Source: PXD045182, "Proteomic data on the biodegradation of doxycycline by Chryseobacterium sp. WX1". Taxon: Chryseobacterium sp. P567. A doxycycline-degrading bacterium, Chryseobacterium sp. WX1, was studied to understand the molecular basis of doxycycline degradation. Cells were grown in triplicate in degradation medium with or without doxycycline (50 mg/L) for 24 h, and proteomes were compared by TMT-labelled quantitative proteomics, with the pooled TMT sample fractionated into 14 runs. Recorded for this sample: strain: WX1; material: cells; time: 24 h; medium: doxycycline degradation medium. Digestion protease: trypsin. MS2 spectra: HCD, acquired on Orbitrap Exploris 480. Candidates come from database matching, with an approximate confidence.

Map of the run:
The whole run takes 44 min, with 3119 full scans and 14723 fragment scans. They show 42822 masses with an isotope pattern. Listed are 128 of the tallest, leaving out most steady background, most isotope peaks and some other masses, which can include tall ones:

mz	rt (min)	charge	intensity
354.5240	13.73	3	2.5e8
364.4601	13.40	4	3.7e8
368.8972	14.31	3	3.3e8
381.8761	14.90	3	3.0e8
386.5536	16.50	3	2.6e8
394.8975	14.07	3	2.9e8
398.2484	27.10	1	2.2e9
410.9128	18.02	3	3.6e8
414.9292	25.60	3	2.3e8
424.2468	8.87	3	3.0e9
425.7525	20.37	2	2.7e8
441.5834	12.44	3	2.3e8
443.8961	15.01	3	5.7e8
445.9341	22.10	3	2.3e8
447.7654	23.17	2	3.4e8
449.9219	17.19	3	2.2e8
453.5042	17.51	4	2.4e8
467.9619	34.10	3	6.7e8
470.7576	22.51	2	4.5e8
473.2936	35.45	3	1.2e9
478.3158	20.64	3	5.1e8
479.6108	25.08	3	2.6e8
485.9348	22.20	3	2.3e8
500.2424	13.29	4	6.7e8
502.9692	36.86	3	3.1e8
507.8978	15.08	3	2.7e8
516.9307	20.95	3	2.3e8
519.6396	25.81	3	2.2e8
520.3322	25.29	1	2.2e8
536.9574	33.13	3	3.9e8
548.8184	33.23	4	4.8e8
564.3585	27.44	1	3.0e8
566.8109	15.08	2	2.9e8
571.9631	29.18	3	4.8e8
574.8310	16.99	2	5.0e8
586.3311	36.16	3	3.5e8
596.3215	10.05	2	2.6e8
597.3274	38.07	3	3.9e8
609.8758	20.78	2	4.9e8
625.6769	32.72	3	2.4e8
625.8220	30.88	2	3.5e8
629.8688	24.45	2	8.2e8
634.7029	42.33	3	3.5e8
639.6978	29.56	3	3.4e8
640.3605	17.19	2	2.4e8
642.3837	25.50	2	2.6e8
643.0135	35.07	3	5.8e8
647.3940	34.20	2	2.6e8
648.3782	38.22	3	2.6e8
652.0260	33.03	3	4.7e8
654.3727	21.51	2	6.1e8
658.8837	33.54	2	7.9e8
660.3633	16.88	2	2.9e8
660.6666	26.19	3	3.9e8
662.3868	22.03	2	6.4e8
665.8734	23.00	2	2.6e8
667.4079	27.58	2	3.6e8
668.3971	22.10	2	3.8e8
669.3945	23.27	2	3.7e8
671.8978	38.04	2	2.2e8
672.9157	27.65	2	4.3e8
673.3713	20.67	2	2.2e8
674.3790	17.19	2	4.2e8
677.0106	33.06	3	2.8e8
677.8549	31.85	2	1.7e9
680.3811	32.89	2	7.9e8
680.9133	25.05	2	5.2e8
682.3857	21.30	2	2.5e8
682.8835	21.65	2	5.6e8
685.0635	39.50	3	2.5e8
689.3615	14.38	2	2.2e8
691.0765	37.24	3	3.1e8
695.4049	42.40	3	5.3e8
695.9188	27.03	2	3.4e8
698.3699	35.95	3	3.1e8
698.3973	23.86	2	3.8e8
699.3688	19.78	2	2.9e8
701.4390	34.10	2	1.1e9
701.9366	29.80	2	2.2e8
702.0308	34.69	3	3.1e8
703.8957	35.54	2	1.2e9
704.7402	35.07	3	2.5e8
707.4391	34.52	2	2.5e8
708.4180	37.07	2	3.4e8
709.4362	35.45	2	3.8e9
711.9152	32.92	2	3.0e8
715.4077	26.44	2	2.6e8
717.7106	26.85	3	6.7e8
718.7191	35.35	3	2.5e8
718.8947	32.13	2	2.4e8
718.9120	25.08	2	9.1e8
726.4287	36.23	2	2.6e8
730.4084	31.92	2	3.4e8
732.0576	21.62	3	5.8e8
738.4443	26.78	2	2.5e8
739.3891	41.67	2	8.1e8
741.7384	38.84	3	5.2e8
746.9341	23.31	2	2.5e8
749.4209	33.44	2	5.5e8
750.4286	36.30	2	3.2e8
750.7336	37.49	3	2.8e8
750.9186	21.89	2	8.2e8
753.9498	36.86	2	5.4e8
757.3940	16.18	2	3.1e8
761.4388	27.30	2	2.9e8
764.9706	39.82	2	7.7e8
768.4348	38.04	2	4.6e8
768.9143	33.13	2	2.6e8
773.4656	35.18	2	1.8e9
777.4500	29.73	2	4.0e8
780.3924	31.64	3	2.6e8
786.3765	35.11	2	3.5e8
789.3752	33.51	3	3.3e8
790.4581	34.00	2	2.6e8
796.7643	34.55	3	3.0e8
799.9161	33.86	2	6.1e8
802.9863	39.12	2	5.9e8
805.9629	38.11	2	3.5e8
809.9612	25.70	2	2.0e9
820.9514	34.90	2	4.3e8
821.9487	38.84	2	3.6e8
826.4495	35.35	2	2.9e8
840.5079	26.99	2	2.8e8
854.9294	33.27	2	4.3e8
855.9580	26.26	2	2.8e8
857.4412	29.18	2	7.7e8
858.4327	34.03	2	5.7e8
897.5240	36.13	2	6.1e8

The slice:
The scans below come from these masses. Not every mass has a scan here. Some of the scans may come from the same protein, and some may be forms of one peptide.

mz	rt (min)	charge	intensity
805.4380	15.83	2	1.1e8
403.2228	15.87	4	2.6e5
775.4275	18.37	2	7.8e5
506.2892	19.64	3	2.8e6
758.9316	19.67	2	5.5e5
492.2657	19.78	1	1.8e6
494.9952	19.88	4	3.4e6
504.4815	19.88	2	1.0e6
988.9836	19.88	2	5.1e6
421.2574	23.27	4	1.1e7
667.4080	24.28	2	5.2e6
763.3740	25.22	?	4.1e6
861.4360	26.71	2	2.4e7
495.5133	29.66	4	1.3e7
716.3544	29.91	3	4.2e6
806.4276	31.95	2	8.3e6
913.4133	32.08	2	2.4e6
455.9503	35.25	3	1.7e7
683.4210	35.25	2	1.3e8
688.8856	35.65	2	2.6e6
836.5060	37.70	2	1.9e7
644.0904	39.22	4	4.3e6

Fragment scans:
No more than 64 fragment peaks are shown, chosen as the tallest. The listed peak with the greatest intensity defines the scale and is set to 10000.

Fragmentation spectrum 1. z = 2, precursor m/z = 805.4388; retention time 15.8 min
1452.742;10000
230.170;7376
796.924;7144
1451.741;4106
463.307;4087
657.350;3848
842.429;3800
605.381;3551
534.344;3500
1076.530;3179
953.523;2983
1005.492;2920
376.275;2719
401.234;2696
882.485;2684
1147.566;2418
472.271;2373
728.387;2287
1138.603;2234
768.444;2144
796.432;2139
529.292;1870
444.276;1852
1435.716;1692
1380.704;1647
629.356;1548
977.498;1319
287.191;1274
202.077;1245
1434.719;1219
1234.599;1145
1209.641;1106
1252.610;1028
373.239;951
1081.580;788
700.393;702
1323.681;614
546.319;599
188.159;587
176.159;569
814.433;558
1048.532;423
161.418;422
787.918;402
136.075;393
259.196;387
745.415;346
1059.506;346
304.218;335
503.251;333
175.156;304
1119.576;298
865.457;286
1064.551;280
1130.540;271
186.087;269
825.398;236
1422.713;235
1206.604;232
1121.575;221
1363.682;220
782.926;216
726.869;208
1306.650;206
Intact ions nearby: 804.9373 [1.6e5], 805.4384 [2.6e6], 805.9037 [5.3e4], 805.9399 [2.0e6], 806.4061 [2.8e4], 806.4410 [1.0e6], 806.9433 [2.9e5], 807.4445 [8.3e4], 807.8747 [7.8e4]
Explained peaks: 376.275 (y1 +K[+229.1629]) | 463.307 (y2 +S) | 534.344 (y3 +A) | 605.381 (y4 +A) | 768.444 (y5 +Y) | 882.485 (y6 +N) | 953.523 (y7 +A) | 1081.580 (y8 +Q) | 1138.603 (y9 +G) | 1209.641 (y10 +A) | 1323.681 (y11 +N) | 287.191 (b1 +[+229.1629]-G) | 401.234 (b2 +N) | 472.271 (b3 +A) | 529.292 (b4 +G) | 657.350 (b5 +Q) | 728.387 (b6 +A) | 842.429 (b7 +N) | 1005.492 (b8 +Y) | 1076.530 (b9 +A) | 1147.566 (b10 +A) | 1234.599 (b11 +S) | 865.457 (y6-NH3) | 1064.551 (y8-NH3) | 1121.575 (y9-NH3) | 1306.650 (y11-NH3) | 825.398 (b7-NH3) | 1059.506 (b9-NH3) | 1130.540 (b10-NH3) | 259.196 (a1) | 373.239 (a2) | 444.276 (a3) | 629.356 (a5) | 700.393 (a6) | 814.433 (a7) | 977.498 (a8) | 1048.532 (a9) | 1119.576 (a10) | 1206.604 (a11) | 796.432 (prec-H2O++) | 796.924 (prec-NH3++) | 186.087 (int(NA)) | 136.075 (imm Y) | 230.170 (cleaved tag)
Best hit: [+229.1629]-GNAGQANYAASK[+229.1629]
Conf.: near certain
Could also be: none close

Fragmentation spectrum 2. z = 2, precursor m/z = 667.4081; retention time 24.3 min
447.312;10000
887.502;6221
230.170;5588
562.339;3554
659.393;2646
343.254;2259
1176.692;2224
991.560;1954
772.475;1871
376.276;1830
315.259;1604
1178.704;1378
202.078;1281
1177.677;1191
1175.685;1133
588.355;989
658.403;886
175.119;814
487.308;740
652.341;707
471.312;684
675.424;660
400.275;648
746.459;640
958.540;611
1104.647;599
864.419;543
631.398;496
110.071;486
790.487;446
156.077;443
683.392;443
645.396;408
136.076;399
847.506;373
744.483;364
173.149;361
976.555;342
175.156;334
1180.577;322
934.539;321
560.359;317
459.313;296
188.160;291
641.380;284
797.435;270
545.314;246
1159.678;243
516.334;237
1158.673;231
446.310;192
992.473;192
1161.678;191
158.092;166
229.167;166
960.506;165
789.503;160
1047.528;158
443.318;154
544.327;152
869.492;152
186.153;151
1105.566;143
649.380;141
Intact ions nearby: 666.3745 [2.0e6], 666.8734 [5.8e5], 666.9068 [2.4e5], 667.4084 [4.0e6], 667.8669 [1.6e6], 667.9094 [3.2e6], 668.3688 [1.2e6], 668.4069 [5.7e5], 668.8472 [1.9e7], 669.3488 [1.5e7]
Explained peaks: 376.276 (y1 +K[+229.1629]) | 447.312 (y2 +A) | 562.339 (y3 +N[+0.9840]) | 675.424 (y4 +L) | 746.459 (y5 +A) | 847.506 (y6 +T) | 934.539 (y7 +S) | 991.560 (y8 +G) | 343.254 (b1 +[+229.1629]-I) | 400.275 (b2 +G) | 487.308 (b3 +S) | 588.355 (b4 +T) | 659.393 (b5 +A) | 772.475 (b6 +L) | 887.502 (b7 +N[+0.9840]) | 958.540 (b8 +A) | 544.327 (y3-H2O) | 545.314 (y3-NH3) | 641.380 (b5-H2O) | 869.492 (b7-H2O) | 315.259 (a1) | 459.313 (a3) | 560.359 (a4) | 631.398 (a5) | 744.483 (a6) | 658.403 (prec-H2O++) | 230.170 (cleaved tag)
Best hit: [+229.1629]-IGSTALN[+0.9840]AK[+229.1629]
Conf.: near certain
Could also be: none close

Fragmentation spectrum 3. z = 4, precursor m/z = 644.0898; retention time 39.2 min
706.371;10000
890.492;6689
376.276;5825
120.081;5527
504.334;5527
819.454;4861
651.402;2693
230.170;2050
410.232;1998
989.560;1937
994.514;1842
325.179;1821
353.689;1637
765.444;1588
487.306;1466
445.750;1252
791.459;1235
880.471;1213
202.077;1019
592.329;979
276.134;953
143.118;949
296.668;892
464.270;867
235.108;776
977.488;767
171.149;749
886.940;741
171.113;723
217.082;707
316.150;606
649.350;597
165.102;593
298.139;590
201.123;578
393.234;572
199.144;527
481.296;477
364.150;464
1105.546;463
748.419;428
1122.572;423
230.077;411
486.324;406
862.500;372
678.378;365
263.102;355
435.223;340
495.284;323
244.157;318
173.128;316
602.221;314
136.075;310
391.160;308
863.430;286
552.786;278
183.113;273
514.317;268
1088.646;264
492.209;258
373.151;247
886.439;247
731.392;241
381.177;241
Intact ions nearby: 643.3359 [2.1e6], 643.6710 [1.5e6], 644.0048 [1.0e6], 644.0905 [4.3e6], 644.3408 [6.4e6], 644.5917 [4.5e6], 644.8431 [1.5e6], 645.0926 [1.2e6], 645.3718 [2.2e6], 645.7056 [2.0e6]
Explained peaks: 376.276 (y1 +K[+229.1629]) | 504.334 (y2 +Q) | 651.402 (y3 +F) | 765.444 (y4 +N) | 880.471 (y5 +D) | 994.514 (y6 +N) | 1122.572 (y7 +Q) | 393.234 (b1 +[+229.1629]-Y) | 464.270 (b2 +A) | 592.329 (b3 +Q) | 649.350 (b4 +G) | 706.371 (b5 +G) | 819.454 (b6 +L) | 890.492 (b7 +A) | 989.560 (b8 +V) | 486.324 (y2-H2O) | 487.306 (y2-NH3) | 244.157 (y2-NH3++) | 748.419 (y4-NH3) | 977.488 (y6-NH3) | 1105.546 (y7-NH3) | 552.786 (y7-H2O++) | 678.378 (a5) | 791.459 (a6) | 862.500 (a7) | 143.118 (int(GL-CO)) | 171.113 (int(GL)) | 171.149 (int(VV-CO)) | 173.128 (int(VT-CO)) | 183.113 (int(VT-H2O)) | 199.144 (int(VV)) | 201.123 (int(VT)) | 217.082 (int(TD)) | 230.077 (int(ND)) | 235.108 (int(DF-CO)) | 263.102 (int(DF)) | 276.134 (int(FQ)) | 298.139 (int(VTD-H2O)) | 316.150 (int(VTD)) | 364.150 (int(TDF)) | 391.160 (int(DFQ)) | 492.209 (int(TDFQ)) | 120.081 (imm F) | 136.075 (imm Y) | 230.170 (cleaved tag)
Best hit: [+229.1629]-YAQGGLAVVTDFQNDNFQK[+229.1629]
Conf.: near certain
Could also be: none close

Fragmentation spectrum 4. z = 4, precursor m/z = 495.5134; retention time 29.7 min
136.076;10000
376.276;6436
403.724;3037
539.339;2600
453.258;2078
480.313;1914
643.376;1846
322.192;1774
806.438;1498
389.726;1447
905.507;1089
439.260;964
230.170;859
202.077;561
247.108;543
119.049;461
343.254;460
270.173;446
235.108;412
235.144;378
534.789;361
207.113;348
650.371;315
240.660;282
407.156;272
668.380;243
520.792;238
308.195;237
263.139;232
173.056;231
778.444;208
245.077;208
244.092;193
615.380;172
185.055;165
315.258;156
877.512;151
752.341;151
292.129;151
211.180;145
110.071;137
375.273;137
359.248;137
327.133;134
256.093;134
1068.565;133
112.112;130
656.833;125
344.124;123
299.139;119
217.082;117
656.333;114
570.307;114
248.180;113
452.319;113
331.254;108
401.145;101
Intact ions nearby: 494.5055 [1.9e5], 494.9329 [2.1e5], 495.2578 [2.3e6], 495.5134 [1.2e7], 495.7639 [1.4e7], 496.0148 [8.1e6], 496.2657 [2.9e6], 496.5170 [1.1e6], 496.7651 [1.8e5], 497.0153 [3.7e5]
Explained peaks: 376.276 (y1 +K[+229.1629]) | 539.339 (y2 +Y) | 270.173 (y2++) | 668.380 (y3 +E) | 343.254 (b1 +[+229.1629]-L) | 480.313 (b2 +H) | 240.660 (b2++) | 643.376 (b3 +Y) | 322.192 (b3++) | 806.438 (b4 +Y) | 403.724 (b4++) | 905.507 (b5 +V) | 453.258 (b5++) | 1068.565 (b6 +Y) | 534.789 (b6++) | 570.307 (b7++ +A) | 656.333 (b9++ +GD) | 359.248 (y1-NH3) | 650.371 (y3-H2O) | 315.258 (a1) | 452.319 (a2) | 615.380 (a3) | 778.444 (a4) | 877.512 (a5) | 173.056 (int(GD)) | 207.113 (int(YA-CO)) | 217.082 (int(DE-CO)) | 235.108 (int(YA)) | 235.144 (int(YV-CO)) | 244.092 (int(AGD)) | 245.077 (int(DE)) | 263.139 (int(YV)) | 292.129 (int(YAG)) | 299.139 (int(YY-CO)) | 327.133 (int(YY)) | 407.156 (int(YAGD)) | 110.071 (imm H) | 136.076 (imm Y) | 230.170 (cleaved tag) | 656.833 (b9++ 13C)
Best hit: [+229.1629]-LHYYVYAGDEYK[+229.1629]
Conf.: toss-up
Could also be: [+229.1629]-IHYYVYAGDEYK[+229.1629] (toss-up)

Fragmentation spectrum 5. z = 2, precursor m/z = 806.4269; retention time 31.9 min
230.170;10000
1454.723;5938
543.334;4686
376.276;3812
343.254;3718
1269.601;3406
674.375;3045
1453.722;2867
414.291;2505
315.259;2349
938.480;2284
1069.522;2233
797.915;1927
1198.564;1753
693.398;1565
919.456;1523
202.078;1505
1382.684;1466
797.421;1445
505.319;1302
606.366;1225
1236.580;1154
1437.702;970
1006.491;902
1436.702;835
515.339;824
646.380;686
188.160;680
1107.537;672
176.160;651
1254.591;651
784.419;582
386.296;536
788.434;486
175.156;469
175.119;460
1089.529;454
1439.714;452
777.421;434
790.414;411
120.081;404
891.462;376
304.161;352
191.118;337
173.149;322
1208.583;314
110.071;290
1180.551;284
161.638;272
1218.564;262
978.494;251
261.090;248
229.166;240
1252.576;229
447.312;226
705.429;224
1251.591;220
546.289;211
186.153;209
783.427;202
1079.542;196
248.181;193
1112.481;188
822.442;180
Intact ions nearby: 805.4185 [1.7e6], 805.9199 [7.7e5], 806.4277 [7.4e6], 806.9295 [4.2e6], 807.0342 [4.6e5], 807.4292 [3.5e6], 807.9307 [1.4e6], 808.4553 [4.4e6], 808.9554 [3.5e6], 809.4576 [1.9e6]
Explained peaks: 376.276 (y1 +K[+229.1629]) | 505.319 (y2 +E) | 606.366 (y3 +T) | 693.398 (y4 +S) | 938.480 (y6 +MN) | 1069.522 (y7 +M) | 1198.564 (y8 +E) | 1269.601 (y9 +A) | 343.254 (b1 +[+229.1629]-L) | 414.291 (b2 +A) | 543.334 (b3 +E) | 674.375 (b4 +M) | 919.456 (b6 +MN) | 1006.491 (b7 +S) | 1107.537 (b8 +T) | 1236.580 (b9 +E) | 790.414 (y5-NH3) | 1180.551 (y8-H2O) | 1251.591 (y9-H2O) | 1252.576 (y9-NH3) | 1089.529 (b8-H2O) | 1218.564 (b9-H2O) | 315.259 (a1) | 386.296 (a2) | 515.339 (a3) | 646.380 (a4) | 891.462 (a6) | 978.494 (a7) | 1079.542 (a8) | 1208.583 (a9) | 797.421 (prec-H2O++) | 797.915 (prec-NH3++) | 261.090 (int(EM)) | 230.170 (cleaved tag)
Best hit: [+229.1629]-LAEMMNSTEK[+229.1629]
Conf.: near certain
Could also be: none close

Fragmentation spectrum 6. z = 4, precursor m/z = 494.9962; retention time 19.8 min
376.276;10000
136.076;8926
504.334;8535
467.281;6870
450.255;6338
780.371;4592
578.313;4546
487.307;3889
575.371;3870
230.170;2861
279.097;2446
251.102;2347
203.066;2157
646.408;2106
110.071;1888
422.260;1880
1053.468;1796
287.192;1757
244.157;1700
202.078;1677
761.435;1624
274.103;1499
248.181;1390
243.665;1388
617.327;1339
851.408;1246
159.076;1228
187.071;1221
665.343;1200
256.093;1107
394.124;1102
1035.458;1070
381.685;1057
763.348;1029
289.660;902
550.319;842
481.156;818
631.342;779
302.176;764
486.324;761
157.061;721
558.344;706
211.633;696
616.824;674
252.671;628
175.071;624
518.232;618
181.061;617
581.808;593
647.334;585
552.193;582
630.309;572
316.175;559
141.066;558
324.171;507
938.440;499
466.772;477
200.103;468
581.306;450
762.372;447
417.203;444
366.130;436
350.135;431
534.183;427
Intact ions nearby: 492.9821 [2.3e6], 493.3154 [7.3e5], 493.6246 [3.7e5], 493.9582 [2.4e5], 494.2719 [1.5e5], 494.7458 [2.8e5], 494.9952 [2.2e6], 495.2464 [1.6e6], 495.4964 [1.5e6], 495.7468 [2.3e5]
Explained peaks: 376.276 (y1 +K[+229.1629]) | 504.334 (y2 +Q) | 252.671 (y2++) | 575.371 (y3 +A) | 646.408 (y4 +A) | 761.435 (y5 +D) | 287.192 (b1 +[+229.1629]-G) | 450.255 (b2 +Y) | 578.313 (b3 +Q) | 665.343 (b4 +S) | 780.371 (b5 +D) | 851.408 (b6 +A) | 938.440 (b7 +S) | 1053.468 (b8 +D) | 486.324 (y2-H2O) | 487.307 (y2-NH3) | 244.157 (y2-NH3++) | 558.344 (y3-NH3) | 647.334 (b4-H2O) | 763.348 (b5-NH3) | 1035.458 (b8-H2O) | 422.260 (a2) | 550.319 (a3) | 141.066 (int(AS-H2O)) | 159.076 (int(AS)) | 175.071 (int(SD-CO)) | 187.071 (int(DA)) | 200.103 (int(AQ)) | 203.066 (int(SD)) | 251.102 (int(DY-CO)) | 256.093 (int(SDA-H2O)) | 274.103 (int(SDA)) | 279.097 (int(DY)) | 350.135 (int(YDA)) | 366.130 (int(SDY)) | 394.124 (int(DYD)) | 481.156 (int(SDYD)) | 136.076 (imm Y) | 230.170 (cleaved tag)
Best hit: [+229.1629]-GYQSDASDYDAAQK[+229.1629]
Conf.: near certain
Could also be: none close

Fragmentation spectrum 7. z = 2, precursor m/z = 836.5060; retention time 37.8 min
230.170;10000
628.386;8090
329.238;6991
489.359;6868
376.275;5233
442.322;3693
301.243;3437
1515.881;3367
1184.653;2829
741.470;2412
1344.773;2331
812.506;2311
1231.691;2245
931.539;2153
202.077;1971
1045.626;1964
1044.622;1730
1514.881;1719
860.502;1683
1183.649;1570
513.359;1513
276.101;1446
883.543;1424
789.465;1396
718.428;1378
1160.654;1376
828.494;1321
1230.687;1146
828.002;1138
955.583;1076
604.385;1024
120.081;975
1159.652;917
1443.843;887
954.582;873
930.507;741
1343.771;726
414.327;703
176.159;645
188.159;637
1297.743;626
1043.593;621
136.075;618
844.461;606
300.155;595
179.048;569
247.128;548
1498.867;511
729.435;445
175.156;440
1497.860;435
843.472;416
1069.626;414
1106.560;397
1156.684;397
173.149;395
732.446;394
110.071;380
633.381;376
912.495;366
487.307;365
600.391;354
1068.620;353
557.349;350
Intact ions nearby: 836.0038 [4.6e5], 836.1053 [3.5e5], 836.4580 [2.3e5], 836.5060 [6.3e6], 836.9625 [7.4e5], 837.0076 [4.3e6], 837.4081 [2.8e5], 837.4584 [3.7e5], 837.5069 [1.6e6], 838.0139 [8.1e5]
Explained peaks: 376.275 (y1 +K[+229.1629]) | 489.359 (y2 +I) | 604.385 (y3 +D) | 718.428 (y4 +N) | 789.465 (y5 +A) | 860.502 (y6 +A) | 931.539 (y7 +A) | 1044.622 (y8 +I) | 1159.652 (y9 +D) | 1230.687 (y10 +A) | 1343.771 (y11 +I) | 329.238 (b1 +[+229.1629]-V) | 442.322 (b2 +I) | 513.359 (b3 +A) | 628.386 (b4 +D) | 741.470 (b5 +I) | 812.506 (b6 +A) | 883.543 (b7 +A) | 954.582 (b8 +A) | 1068.620 (b9 +N) | 1183.649 (b10 +D) | 843.472 (y6-NH3) | 301.243 (a1) | 414.327 (a2) | 600.391 (a4) | 300.155 (int(IAD)) | 230.170 (cleaved tag) | 1045.626 (y8 13C) | 1069.626 (b9 13C)
Best hit: [+229.1629]-VIADIAAANDIK[+229.1629]
Conf.: near certain
Could also be: none close

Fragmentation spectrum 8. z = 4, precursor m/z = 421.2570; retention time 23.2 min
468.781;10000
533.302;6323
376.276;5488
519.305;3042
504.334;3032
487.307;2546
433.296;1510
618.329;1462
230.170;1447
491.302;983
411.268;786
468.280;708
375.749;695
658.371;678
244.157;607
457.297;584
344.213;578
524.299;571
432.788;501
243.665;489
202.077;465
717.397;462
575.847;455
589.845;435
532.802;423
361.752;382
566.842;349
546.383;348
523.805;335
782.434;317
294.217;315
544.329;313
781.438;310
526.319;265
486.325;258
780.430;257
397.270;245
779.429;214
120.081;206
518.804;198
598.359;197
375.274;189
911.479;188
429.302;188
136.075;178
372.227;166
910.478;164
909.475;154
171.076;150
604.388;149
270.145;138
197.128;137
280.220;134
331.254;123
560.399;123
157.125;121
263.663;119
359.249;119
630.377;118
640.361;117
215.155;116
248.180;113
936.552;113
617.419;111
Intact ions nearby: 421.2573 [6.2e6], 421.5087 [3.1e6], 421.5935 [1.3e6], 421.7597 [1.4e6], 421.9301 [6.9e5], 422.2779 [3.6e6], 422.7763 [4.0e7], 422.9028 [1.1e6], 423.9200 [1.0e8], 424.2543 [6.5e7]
Explained peaks: 376.276 (y1 +K[+229.1629]) | 504.334 (y2 +Q) | 617.419 (y3 +L) | 294.217 (b1++ +[+229.1629]-K[+229.1629]) | 375.749 (b2++ +Y) | 411.268 (b3++ +A) | 936.552 (b4 +D) | 468.781 (b4++) | 533.302 (b5++ +E) | 589.845 (b6++ +L) | 359.249 (y1-NH3) | 486.325 (y2-H2O) | 487.307 (y2-NH3) | 244.157 (y2-NH3++) | 524.299 (b5-H2O++) | 136.075 (imm Y) | 230.170 (cleaved tag)
Best hit: [+229.1629]-K[+229.1629]YADELQK[+229.1629]
Conf.: near certain
Could also be: none close

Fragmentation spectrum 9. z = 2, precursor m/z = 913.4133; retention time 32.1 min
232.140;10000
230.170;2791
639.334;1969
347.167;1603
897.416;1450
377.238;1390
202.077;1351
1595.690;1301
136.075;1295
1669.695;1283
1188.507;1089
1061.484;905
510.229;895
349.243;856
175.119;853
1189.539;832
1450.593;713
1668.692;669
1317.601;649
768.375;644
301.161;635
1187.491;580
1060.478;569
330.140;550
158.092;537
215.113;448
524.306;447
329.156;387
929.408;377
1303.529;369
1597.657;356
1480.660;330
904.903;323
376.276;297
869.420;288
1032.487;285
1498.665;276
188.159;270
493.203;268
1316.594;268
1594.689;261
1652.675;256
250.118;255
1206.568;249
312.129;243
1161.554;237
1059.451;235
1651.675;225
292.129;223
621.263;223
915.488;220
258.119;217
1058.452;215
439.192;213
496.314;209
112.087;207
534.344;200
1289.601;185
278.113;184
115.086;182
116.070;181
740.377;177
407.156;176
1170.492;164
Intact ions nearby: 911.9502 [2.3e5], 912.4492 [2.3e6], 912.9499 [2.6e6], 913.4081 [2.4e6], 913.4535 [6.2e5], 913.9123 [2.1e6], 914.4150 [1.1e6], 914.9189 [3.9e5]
Explained peaks: 175.119 (y1 +R) | 232.140 (y2 +G) | 347.167 (y3 +N[+0.9840]) | 510.229 (y4 +Y) | 929.408 (y7 +YQQ) | 1058.452 (y8 +E) | 1187.491 (y9 +E) | 377.238 (b1 +[+229.1629]-F) | 524.306 (b2 +F) | 639.334 (b3 +D) | 768.375 (b4 +E) | 897.416 (b5 +E) | 1060.478 (b6 +Y) | 1316.594 (b8 +QQ) | 1594.689 (b10 +YN[+0.9840]) | 158.092 (y1-NH3) | 215.113 (y2-NH3) | 329.156 (y3-H2O) | 330.140 (y3-NH3) | 493.203 (y4-NH3) | 621.263 (y5-NH3) | 349.243 (a1) | 496.314 (a2) | 740.377 (a4) | 869.420 (a5) | 1032.487 (a6) | 904.903 (prec-NH3++) | 292.129 (int(YQ)) | 407.156 (int(QYN[+0.9840])) | 112.087 (imm R-NH3) | 136.075 (imm Y) | 230.170 (cleaved tag) | 1059.451 (y8 13C)
Best hit: [+229.1629]-FFDEEYQQYN[+0.9840]GR
Conf.: near certain
Could also be: none close

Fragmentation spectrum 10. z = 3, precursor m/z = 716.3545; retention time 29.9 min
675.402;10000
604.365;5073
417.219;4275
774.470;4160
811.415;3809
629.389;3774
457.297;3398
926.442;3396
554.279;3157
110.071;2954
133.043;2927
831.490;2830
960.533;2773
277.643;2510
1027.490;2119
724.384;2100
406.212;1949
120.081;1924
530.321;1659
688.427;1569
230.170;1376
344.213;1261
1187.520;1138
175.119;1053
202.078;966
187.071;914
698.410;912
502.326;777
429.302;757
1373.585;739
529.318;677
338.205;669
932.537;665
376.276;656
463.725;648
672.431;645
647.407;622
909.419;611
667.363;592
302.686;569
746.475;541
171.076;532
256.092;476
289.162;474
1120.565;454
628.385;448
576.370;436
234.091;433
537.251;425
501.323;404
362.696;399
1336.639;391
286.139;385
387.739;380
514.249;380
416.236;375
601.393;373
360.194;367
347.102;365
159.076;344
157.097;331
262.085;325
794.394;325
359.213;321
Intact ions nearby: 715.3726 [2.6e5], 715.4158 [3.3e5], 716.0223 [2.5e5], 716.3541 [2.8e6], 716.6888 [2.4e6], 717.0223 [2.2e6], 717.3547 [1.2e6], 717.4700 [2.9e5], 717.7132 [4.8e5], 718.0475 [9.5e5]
Explained peaks: 175.119 (y1 +R) | 289.162 (y2 +N) | 417.219 (y4 +GA) | 554.279 (y5 +H) | 277.643 (y5++) | 667.363 (y6 +L) | 724.384 (y7 +G) | 362.696 (y7++) | 811.415 (y8 +S) | 406.212 (y8++) | 926.442 (y9 +N[+0.9840]) | 463.725 (y9++) | 1027.490 (y10 +T) | 514.249 (y10++) | 1187.520 (y11 +C[+57.0215]) | 1373.585 (y13 +GE) | 344.213 (b1 +[+229.1629]-N) | 457.297 (b2 +L) | 604.365 (b3 +F) | 675.402 (b4 +A) | 774.470 (b5 +V) | 831.490 (b6 +G) | 960.533 (b7 +E) | 1120.565 (b8 +C[+57.0215]) | 1336.639 (b10 +TN[+0.9840]) | 537.251 (y5-NH3) | 794.394 (y8-NH3) | 909.419 (y9-NH3) | 429.302 (a2) | 576.370 (a3) | 647.407 (a4) | 746.475 (a5) | 932.537 (a7) | 157.097 (int(VG)) | 159.076 (int(GE-CO)) | 187.071 (int(GE)) | 234.091 (int(C[+57.0215]T-CO)) | 262.085 (int(C[+57.0215]T)) | 286.139 (int(VGE)) | 347.102 (int(GEC[+57.0215])) | 110.071 (imm H) | 120.081 (imm F) | 133.043 (imm C(cam)) | 230.170 (cleaved tag)
Best hit: [+229.1629]-NLFAVGEC[+57.0215]TN[+0.9840]SGLHGANR
Conf.: near certain
Could also be: none close

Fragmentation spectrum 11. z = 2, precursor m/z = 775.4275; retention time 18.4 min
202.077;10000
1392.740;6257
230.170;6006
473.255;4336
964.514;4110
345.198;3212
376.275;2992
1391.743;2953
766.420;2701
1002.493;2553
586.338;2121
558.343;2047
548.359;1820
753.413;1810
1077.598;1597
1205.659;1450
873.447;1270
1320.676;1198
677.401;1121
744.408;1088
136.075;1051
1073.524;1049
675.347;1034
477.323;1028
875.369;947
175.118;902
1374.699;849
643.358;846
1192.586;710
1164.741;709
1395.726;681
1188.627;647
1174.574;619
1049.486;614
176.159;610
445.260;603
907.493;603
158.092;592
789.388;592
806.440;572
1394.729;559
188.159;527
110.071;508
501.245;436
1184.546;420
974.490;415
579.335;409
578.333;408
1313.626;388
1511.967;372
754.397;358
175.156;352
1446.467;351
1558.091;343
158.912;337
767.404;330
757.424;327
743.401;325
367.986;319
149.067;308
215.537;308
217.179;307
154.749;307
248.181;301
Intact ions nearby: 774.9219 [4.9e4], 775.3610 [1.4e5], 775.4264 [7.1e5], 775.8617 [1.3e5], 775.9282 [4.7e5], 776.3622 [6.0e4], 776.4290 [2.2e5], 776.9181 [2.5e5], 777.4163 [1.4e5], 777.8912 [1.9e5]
Explained peaks: 376.275 (y1 +K[+229.1629]) | 477.323 (y2 +T) | 548.359 (y3 +A) | 677.401 (y4 +E) | 806.440 (y5 +E) | 907.493 (y6 +T) | 964.514 (y7 +G) | 1077.598 (y8 +I) | 1205.659 (y9 +Q) | 345.198 (b1 +[+229.1629]-D) | 473.255 (b2 +Q) | 586.338 (b3 +I) | 643.358 (b4 +G) | 744.408 (b5 +T) | 873.447 (b6 +E) | 1002.493 (b7 +E) | 1073.524 (b8 +A) | 1174.574 (b9 +T) | 1188.627 (y9-NH3) | 445.260 (a2) | 558.343 (a3) | 766.420 (prec-H2O++) | 230.170 (cleaved tag)
Best hit: [+229.1629]-DQIGTEEATK[+229.1629]
Conf.: near certain
Could also be: none close

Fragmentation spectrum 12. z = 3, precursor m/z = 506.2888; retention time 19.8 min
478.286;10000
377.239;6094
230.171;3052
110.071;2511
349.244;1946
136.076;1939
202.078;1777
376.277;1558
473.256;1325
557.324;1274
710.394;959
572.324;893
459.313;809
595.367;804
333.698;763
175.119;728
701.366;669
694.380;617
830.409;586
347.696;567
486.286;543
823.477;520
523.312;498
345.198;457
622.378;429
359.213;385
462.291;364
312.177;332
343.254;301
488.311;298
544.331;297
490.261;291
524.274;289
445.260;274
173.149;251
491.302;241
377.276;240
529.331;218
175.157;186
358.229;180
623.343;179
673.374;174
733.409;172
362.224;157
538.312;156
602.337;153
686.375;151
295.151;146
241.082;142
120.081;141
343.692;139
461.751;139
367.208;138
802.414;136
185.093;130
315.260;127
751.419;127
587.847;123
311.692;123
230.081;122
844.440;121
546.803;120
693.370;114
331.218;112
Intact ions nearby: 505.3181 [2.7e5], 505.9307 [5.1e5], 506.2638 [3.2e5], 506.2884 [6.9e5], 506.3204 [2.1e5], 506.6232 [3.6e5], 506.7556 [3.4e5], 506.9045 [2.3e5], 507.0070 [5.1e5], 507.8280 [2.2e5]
Explained peaks: 175.119 (y1 +R) | 312.177 (y2 +H) | 595.367 (y5 +GLL) | 710.394 (y6 +N[+0.9840]) | 823.477 (y7 +I) | 358.229 (b1 +[+229.1629]-Q) | 486.286 (b2 +Q) | 557.324 (b3 +A) | 694.380 (b4 +H) | 347.696 (b4++) | 461.751 (b6++ +IN[+0.9840]) | 490.261 (b7++ +G) | 546.803 (b8++ +L) | 295.151 (y2-NH3) | 693.370 (y6-NH3) | 529.331 (a3) | 110.071 (imm H) | 230.171 (cleaved tag)
Best hit: [+229.1629]-QQAHIN[+0.9840]GLLHR
Conf.: near certain
Could also be: none close

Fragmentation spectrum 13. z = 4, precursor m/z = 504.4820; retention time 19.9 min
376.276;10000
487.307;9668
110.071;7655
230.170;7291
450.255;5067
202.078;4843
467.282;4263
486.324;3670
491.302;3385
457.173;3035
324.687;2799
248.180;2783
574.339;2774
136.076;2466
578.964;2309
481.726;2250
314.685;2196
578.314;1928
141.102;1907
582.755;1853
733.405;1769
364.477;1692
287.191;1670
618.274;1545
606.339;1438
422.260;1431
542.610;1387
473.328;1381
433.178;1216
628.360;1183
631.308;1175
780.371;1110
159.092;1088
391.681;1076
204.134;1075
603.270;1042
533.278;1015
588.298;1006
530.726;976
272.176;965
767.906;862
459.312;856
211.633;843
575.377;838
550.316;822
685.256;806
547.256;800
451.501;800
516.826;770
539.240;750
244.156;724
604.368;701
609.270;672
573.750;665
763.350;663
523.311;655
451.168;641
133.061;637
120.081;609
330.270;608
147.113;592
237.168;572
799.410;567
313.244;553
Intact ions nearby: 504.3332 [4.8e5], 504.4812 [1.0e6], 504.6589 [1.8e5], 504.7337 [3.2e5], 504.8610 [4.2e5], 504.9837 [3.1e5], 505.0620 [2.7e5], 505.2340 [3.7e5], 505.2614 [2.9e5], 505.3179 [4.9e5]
Relative to scan 6, the neutral mass is about 37.94 Da heavier. Recurring here: that scan's b1, b2, b3, b5, y1 and y3.
Explained peaks: 376.276 (y1 +K[+229.1629]) | 575.377 (y3 +AQ) | 481.726 (y6++ +YD[+37.9469]A) | 539.240 (y7++ +D) | 582.755 (y8++ +S) | 618.274 (y9++ +A) | 287.191 (b1 +[+229.1629]-G) | 450.255 (b2 +Y) | 578.314 (b3 +Q) | 780.371 (b5 +SD) | 486.324 (y2-H2O) | 487.307 (y2-NH3) | 244.156 (y2-NH3++) | 391.681 (y5-NH3++) | 530.726 (y7-NH3++) | 573.750 (y8-H2O++) | 609.270 (y9-H2O++) | 763.350 (b5-NH3) | 422.260 (a2) | 550.316 (a3) | 136.076 (imm Y) | 230.170 (cleaved tag)
Best hit: [+229.1629]-GYQSDASDYDAAQK[+229.1629], carrying a calcium ion in place of two protons (+37.947 Da) at an undetermined site
Conf.: very likely
Could also be: none close

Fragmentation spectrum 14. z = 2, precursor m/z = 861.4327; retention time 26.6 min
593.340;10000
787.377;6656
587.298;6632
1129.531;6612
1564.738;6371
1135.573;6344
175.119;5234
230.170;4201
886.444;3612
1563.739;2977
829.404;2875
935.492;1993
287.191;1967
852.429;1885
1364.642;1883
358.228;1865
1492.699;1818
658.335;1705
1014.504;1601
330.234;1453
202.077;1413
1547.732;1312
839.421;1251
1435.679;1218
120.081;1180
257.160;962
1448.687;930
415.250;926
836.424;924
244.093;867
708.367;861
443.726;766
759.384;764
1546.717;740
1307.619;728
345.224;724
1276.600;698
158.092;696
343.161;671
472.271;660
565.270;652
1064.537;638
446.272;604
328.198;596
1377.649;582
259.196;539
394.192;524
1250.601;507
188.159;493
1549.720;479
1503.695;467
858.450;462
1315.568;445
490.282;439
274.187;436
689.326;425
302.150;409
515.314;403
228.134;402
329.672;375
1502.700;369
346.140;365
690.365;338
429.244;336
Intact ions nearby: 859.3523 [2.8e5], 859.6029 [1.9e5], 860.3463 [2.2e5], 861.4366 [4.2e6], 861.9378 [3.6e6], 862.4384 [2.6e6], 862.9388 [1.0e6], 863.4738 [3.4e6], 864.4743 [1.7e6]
Explained peaks: 175.119 (y1 +R) | 274.187 (y2 +V) | 345.224 (y3 +A) | 446.272 (y4 +T) | 593.340 (y5 +F) | 708.367 (y6 +D) | 836.424 (y7 +Q) | 935.492 (y8 +V) | 1064.537 (y9 +E) | 1135.573 (y10 +A) | 1250.601 (y11 +D) | 1307.619 (y12 +G) | 1364.642 (y13 +G) | 1435.679 (y14 +A) | 287.191 (b1 +[+229.1629]-G) | 358.228 (b2 +A) | 415.250 (b3 +G) | 472.271 (b4 +G) | 587.298 (b5 +D) | 658.335 (b6 +A) | 787.377 (b7 +E) | 886.444 (b8 +V) | 1014.504 (b9 +Q) | 1129.531 (b10 +D) | 1276.600 (b11 +F) | 1377.649 (b12 +T) | 1448.687 (b13 +A) | 158.092 (y1-NH3) | 257.160 (y2-NH3) | 328.198 (y3-NH3) | 429.244 (y4-NH3) | 259.196 (a1) | 330.234 (a2) | 759.384 (a7) | 858.450 (a8) | 852.429 (prec-H2O++) | 228.134 (int(VQ)) | 244.093 (int(QD)) | 343.161 (int(VQD)) | 120.081 (imm F) | 230.170 (cleaved tag)
Best hit: [+229.1629]-GAGGDAEVQDFTAVR
Conf.: near certain
Could also be: none close

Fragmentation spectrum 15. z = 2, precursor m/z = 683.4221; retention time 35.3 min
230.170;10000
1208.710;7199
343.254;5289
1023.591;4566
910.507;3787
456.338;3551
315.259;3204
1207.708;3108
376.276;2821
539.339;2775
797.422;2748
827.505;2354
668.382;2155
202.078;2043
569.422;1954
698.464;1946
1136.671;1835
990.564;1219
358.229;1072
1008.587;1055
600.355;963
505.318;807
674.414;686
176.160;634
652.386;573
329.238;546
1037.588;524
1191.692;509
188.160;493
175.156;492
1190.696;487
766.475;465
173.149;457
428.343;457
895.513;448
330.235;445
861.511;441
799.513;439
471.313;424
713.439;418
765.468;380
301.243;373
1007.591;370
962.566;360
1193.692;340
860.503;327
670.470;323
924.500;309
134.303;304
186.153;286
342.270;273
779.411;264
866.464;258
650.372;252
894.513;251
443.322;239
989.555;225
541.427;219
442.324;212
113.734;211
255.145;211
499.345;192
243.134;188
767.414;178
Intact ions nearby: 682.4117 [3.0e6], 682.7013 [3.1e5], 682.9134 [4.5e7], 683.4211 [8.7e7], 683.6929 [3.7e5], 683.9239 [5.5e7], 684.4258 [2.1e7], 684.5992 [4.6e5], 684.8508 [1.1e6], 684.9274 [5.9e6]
Explained peaks: 376.276 (y1 +K[+229.1629]) | 539.339 (y2 +Y) | 668.382 (y3 +E) | 797.422 (y4 +E) | 910.507 (y5 +L) | 1023.591 (y6 +I) | 343.254 (b1 +[+229.1629]-I) | 456.338 (b2 +I) | 569.422 (b3 +L) | 698.464 (b4 +E) | 827.505 (b5 +E) | 990.564 (b6 +Y) | 650.372 (y3-H2O) | 779.411 (y4-H2O) | 315.259 (a1) | 428.343 (a2) | 541.427 (a3) | 670.470 (a4) | 799.513 (a5) | 674.414 (prec-H2O++) | 243.134 (int(LE)) | 230.170 (cleaved tag)
Best hit: [+229.1629]-IILEEYK[+229.1629]
Conf.: near certain
Could also be: none close

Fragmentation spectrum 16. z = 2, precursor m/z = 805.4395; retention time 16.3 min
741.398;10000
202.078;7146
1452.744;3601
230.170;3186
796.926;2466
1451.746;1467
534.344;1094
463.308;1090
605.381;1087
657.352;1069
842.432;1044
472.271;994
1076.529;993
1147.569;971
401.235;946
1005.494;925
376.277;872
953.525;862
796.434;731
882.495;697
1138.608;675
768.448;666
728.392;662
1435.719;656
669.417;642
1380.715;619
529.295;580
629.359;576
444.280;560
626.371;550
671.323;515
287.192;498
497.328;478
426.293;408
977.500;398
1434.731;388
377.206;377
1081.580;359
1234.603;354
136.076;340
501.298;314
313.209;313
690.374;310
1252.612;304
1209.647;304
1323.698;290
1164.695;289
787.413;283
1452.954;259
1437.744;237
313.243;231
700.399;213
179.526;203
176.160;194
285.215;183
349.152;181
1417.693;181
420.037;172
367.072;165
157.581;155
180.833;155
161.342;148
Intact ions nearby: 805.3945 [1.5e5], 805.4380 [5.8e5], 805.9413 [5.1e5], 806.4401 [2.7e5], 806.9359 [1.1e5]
Same precursor as scan 1. Shared peaks include that scan's y4, y5, y6, y7, y8, y9, y10 and y11.
Explained peaks: 376.277 (y1 +K[+229.1629]) | 463.308 (y2 +S) | 534.344 (y3 +A) | 605.381 (y4 +A) | 768.448 (y5 +Y) | 882.495 (y6 +N) | 953.525 (y7 +A) | 1081.580 (y8 +Q) | 1138.608 (y9 +G) | 1209.647 (y10 +A) | 1323.698 (y11 +N) | 287.192 (b1 +[+229.1629]-G) | 401.235 (b2 +N) | 472.271 (b3 +A) | 529.295 (b4 +G) | 657.352 (b5 +Q) | 728.392 (b6 +A) | 842.432 (b7 +N) | 1005.494 (b8 +Y) | 1076.529 (b9 +A) | 1147.569 (b10 +A) | 1234.603 (b11 +S) | 444.280 (a3) | 501.298 (a4) | 629.359 (a5) | 700.399 (a6) | 977.500 (a8) | 796.434 (prec-H2O++) | 796.926 (prec-NH3++) | 349.152 (int(ANY)) | 136.076 (imm Y) | 230.170 (cleaved tag)
Best hit: [+229.1629]-GNAGQANYAASK[+229.1629]
Conf.: near certain
Could also be: none close

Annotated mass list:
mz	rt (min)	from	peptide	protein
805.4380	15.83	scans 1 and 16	[+229.1629]-GNAGQANYAASK[+229.1629]	fabG
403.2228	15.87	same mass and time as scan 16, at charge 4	[+229.1629]-GNAGQANYAASK[+229.1629]	fabG
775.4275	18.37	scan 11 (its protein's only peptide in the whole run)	[+229.1629]-DQIGTEEATK[+229.1629]	Type I restriction endonuclease (A0AAJ1R5U3) (rests on one peptide)
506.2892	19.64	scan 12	[+229.1629]-QQAHIN[+0.9840]GLLHR	Isopentenyl-diphosphate delta-isomerase (A0A0N0ZVX5)
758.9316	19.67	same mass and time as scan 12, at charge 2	[+229.1629]-QQAHIN[+0.9840]GLLHR	Isopentenyl-diphosphate delta-isomerase (A0A0N0ZVX5)
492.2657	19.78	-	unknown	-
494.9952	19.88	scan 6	[+229.1629]-GYQSDASDYDAAQK[+229.1629]	fabG
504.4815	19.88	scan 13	[+229.1629]-GYQSDASDYDAAQK[+229.1629] with a calcium ion in place of two protons (+37.947 Da); the site is not settled	fabG
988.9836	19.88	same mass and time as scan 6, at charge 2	[+229.1629]-GYQSDASDYDAAQK[+229.1629]	fabG
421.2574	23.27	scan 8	[+229.1629]-K[+229.1629]YADELQK[+229.1629]	Uncharacterized protein (A0A1Z3W8G5)
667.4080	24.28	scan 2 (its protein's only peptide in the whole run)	[+229.1629]-IGSTALN[+0.9840]AK[+229.1629]	a variant or close relative of DUF1015 domain-containing protein (A0A411DT80) (rests on one peptide)
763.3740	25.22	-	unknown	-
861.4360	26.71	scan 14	[+229.1629]-GAGGDAEVQDFTAVR	Arginase (A0A411DNQ8)
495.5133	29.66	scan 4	[+229.1629]-LHYYVYAGDEYK[+229.1629] (I or L uncertain)	Uncharacterized protein (A0A1Z3W8G5)
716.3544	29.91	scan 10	[+229.1629]-NLFAVGEC[+57.0215]TN[+0.9840]SGLHGANR	nadB
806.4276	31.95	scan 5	[+229.1629]-LAEMMNSTEK[+229.1629]	Arginase (A0A411DNQ8)
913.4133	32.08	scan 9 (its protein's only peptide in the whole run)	[+229.1629]-FFDEEYQQYN[+0.9840]GR	Diacylglycerol kinase (A0A411DU42) (rests on one peptide)
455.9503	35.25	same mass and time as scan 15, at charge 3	[+229.1629]-IILEEYK[+229.1629]	Isopentenyl-diphosphate delta-isomerase (A0A0N0ZVX5)
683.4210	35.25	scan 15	[+229.1629]-IILEEYK[+229.1629]	Isopentenyl-diphosphate delta-isomerase (A0A0N0ZVX5)
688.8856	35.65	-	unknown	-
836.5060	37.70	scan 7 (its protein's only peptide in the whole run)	[+229.1629]-VIADIAAANDIK[+229.1629]	Acetyltransferase (A0A411DJP5) (rests on one peptide)
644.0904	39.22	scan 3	[+229.1629]-YAQGGLAVVTDFQNDNFQK[+229.1629]	nadB

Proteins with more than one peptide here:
- Scans 1, 6, 13 and 16: 2 peptides of 3-oxoacyl-[acyl-carrier-protein] reductase (fabG, A0A411DS21, Chryseobacterium indologenes). These scans cover residues 59-72 and 148-159 of its 247 residues.
- Scans 3 and 10: 2 peptides of L-aspartate oxidase (nadB, A0A411DR77, Chryseobacterium indologenes). These scans cover residues 46-64 and 368-385 of its 523 residues.
- Scans 4 and 8: 2 peptides of Uncharacterized protein (EG352_19655, A0A1Z3W8G5, Chryseobacterium indologenes). These scans cover residues 66-77 and 88-95 of its 157 residues.
- Scans 5 and 14: 2 peptides of Arginase (EU348_12775, A0A411DNQ8, Chryseobacterium indologenes). These scans cover residues 43-57 and 194-203 of its 356 residues.
- Scans 12 and 15: 2 peptides of Isopentenyl-diphosphate delta-isomerase (AOB46_05435, A0A0N0ZVX5, Chryseobacterium indologenes). These scans cover residues 21-31 and 160-166 of its 169 residues.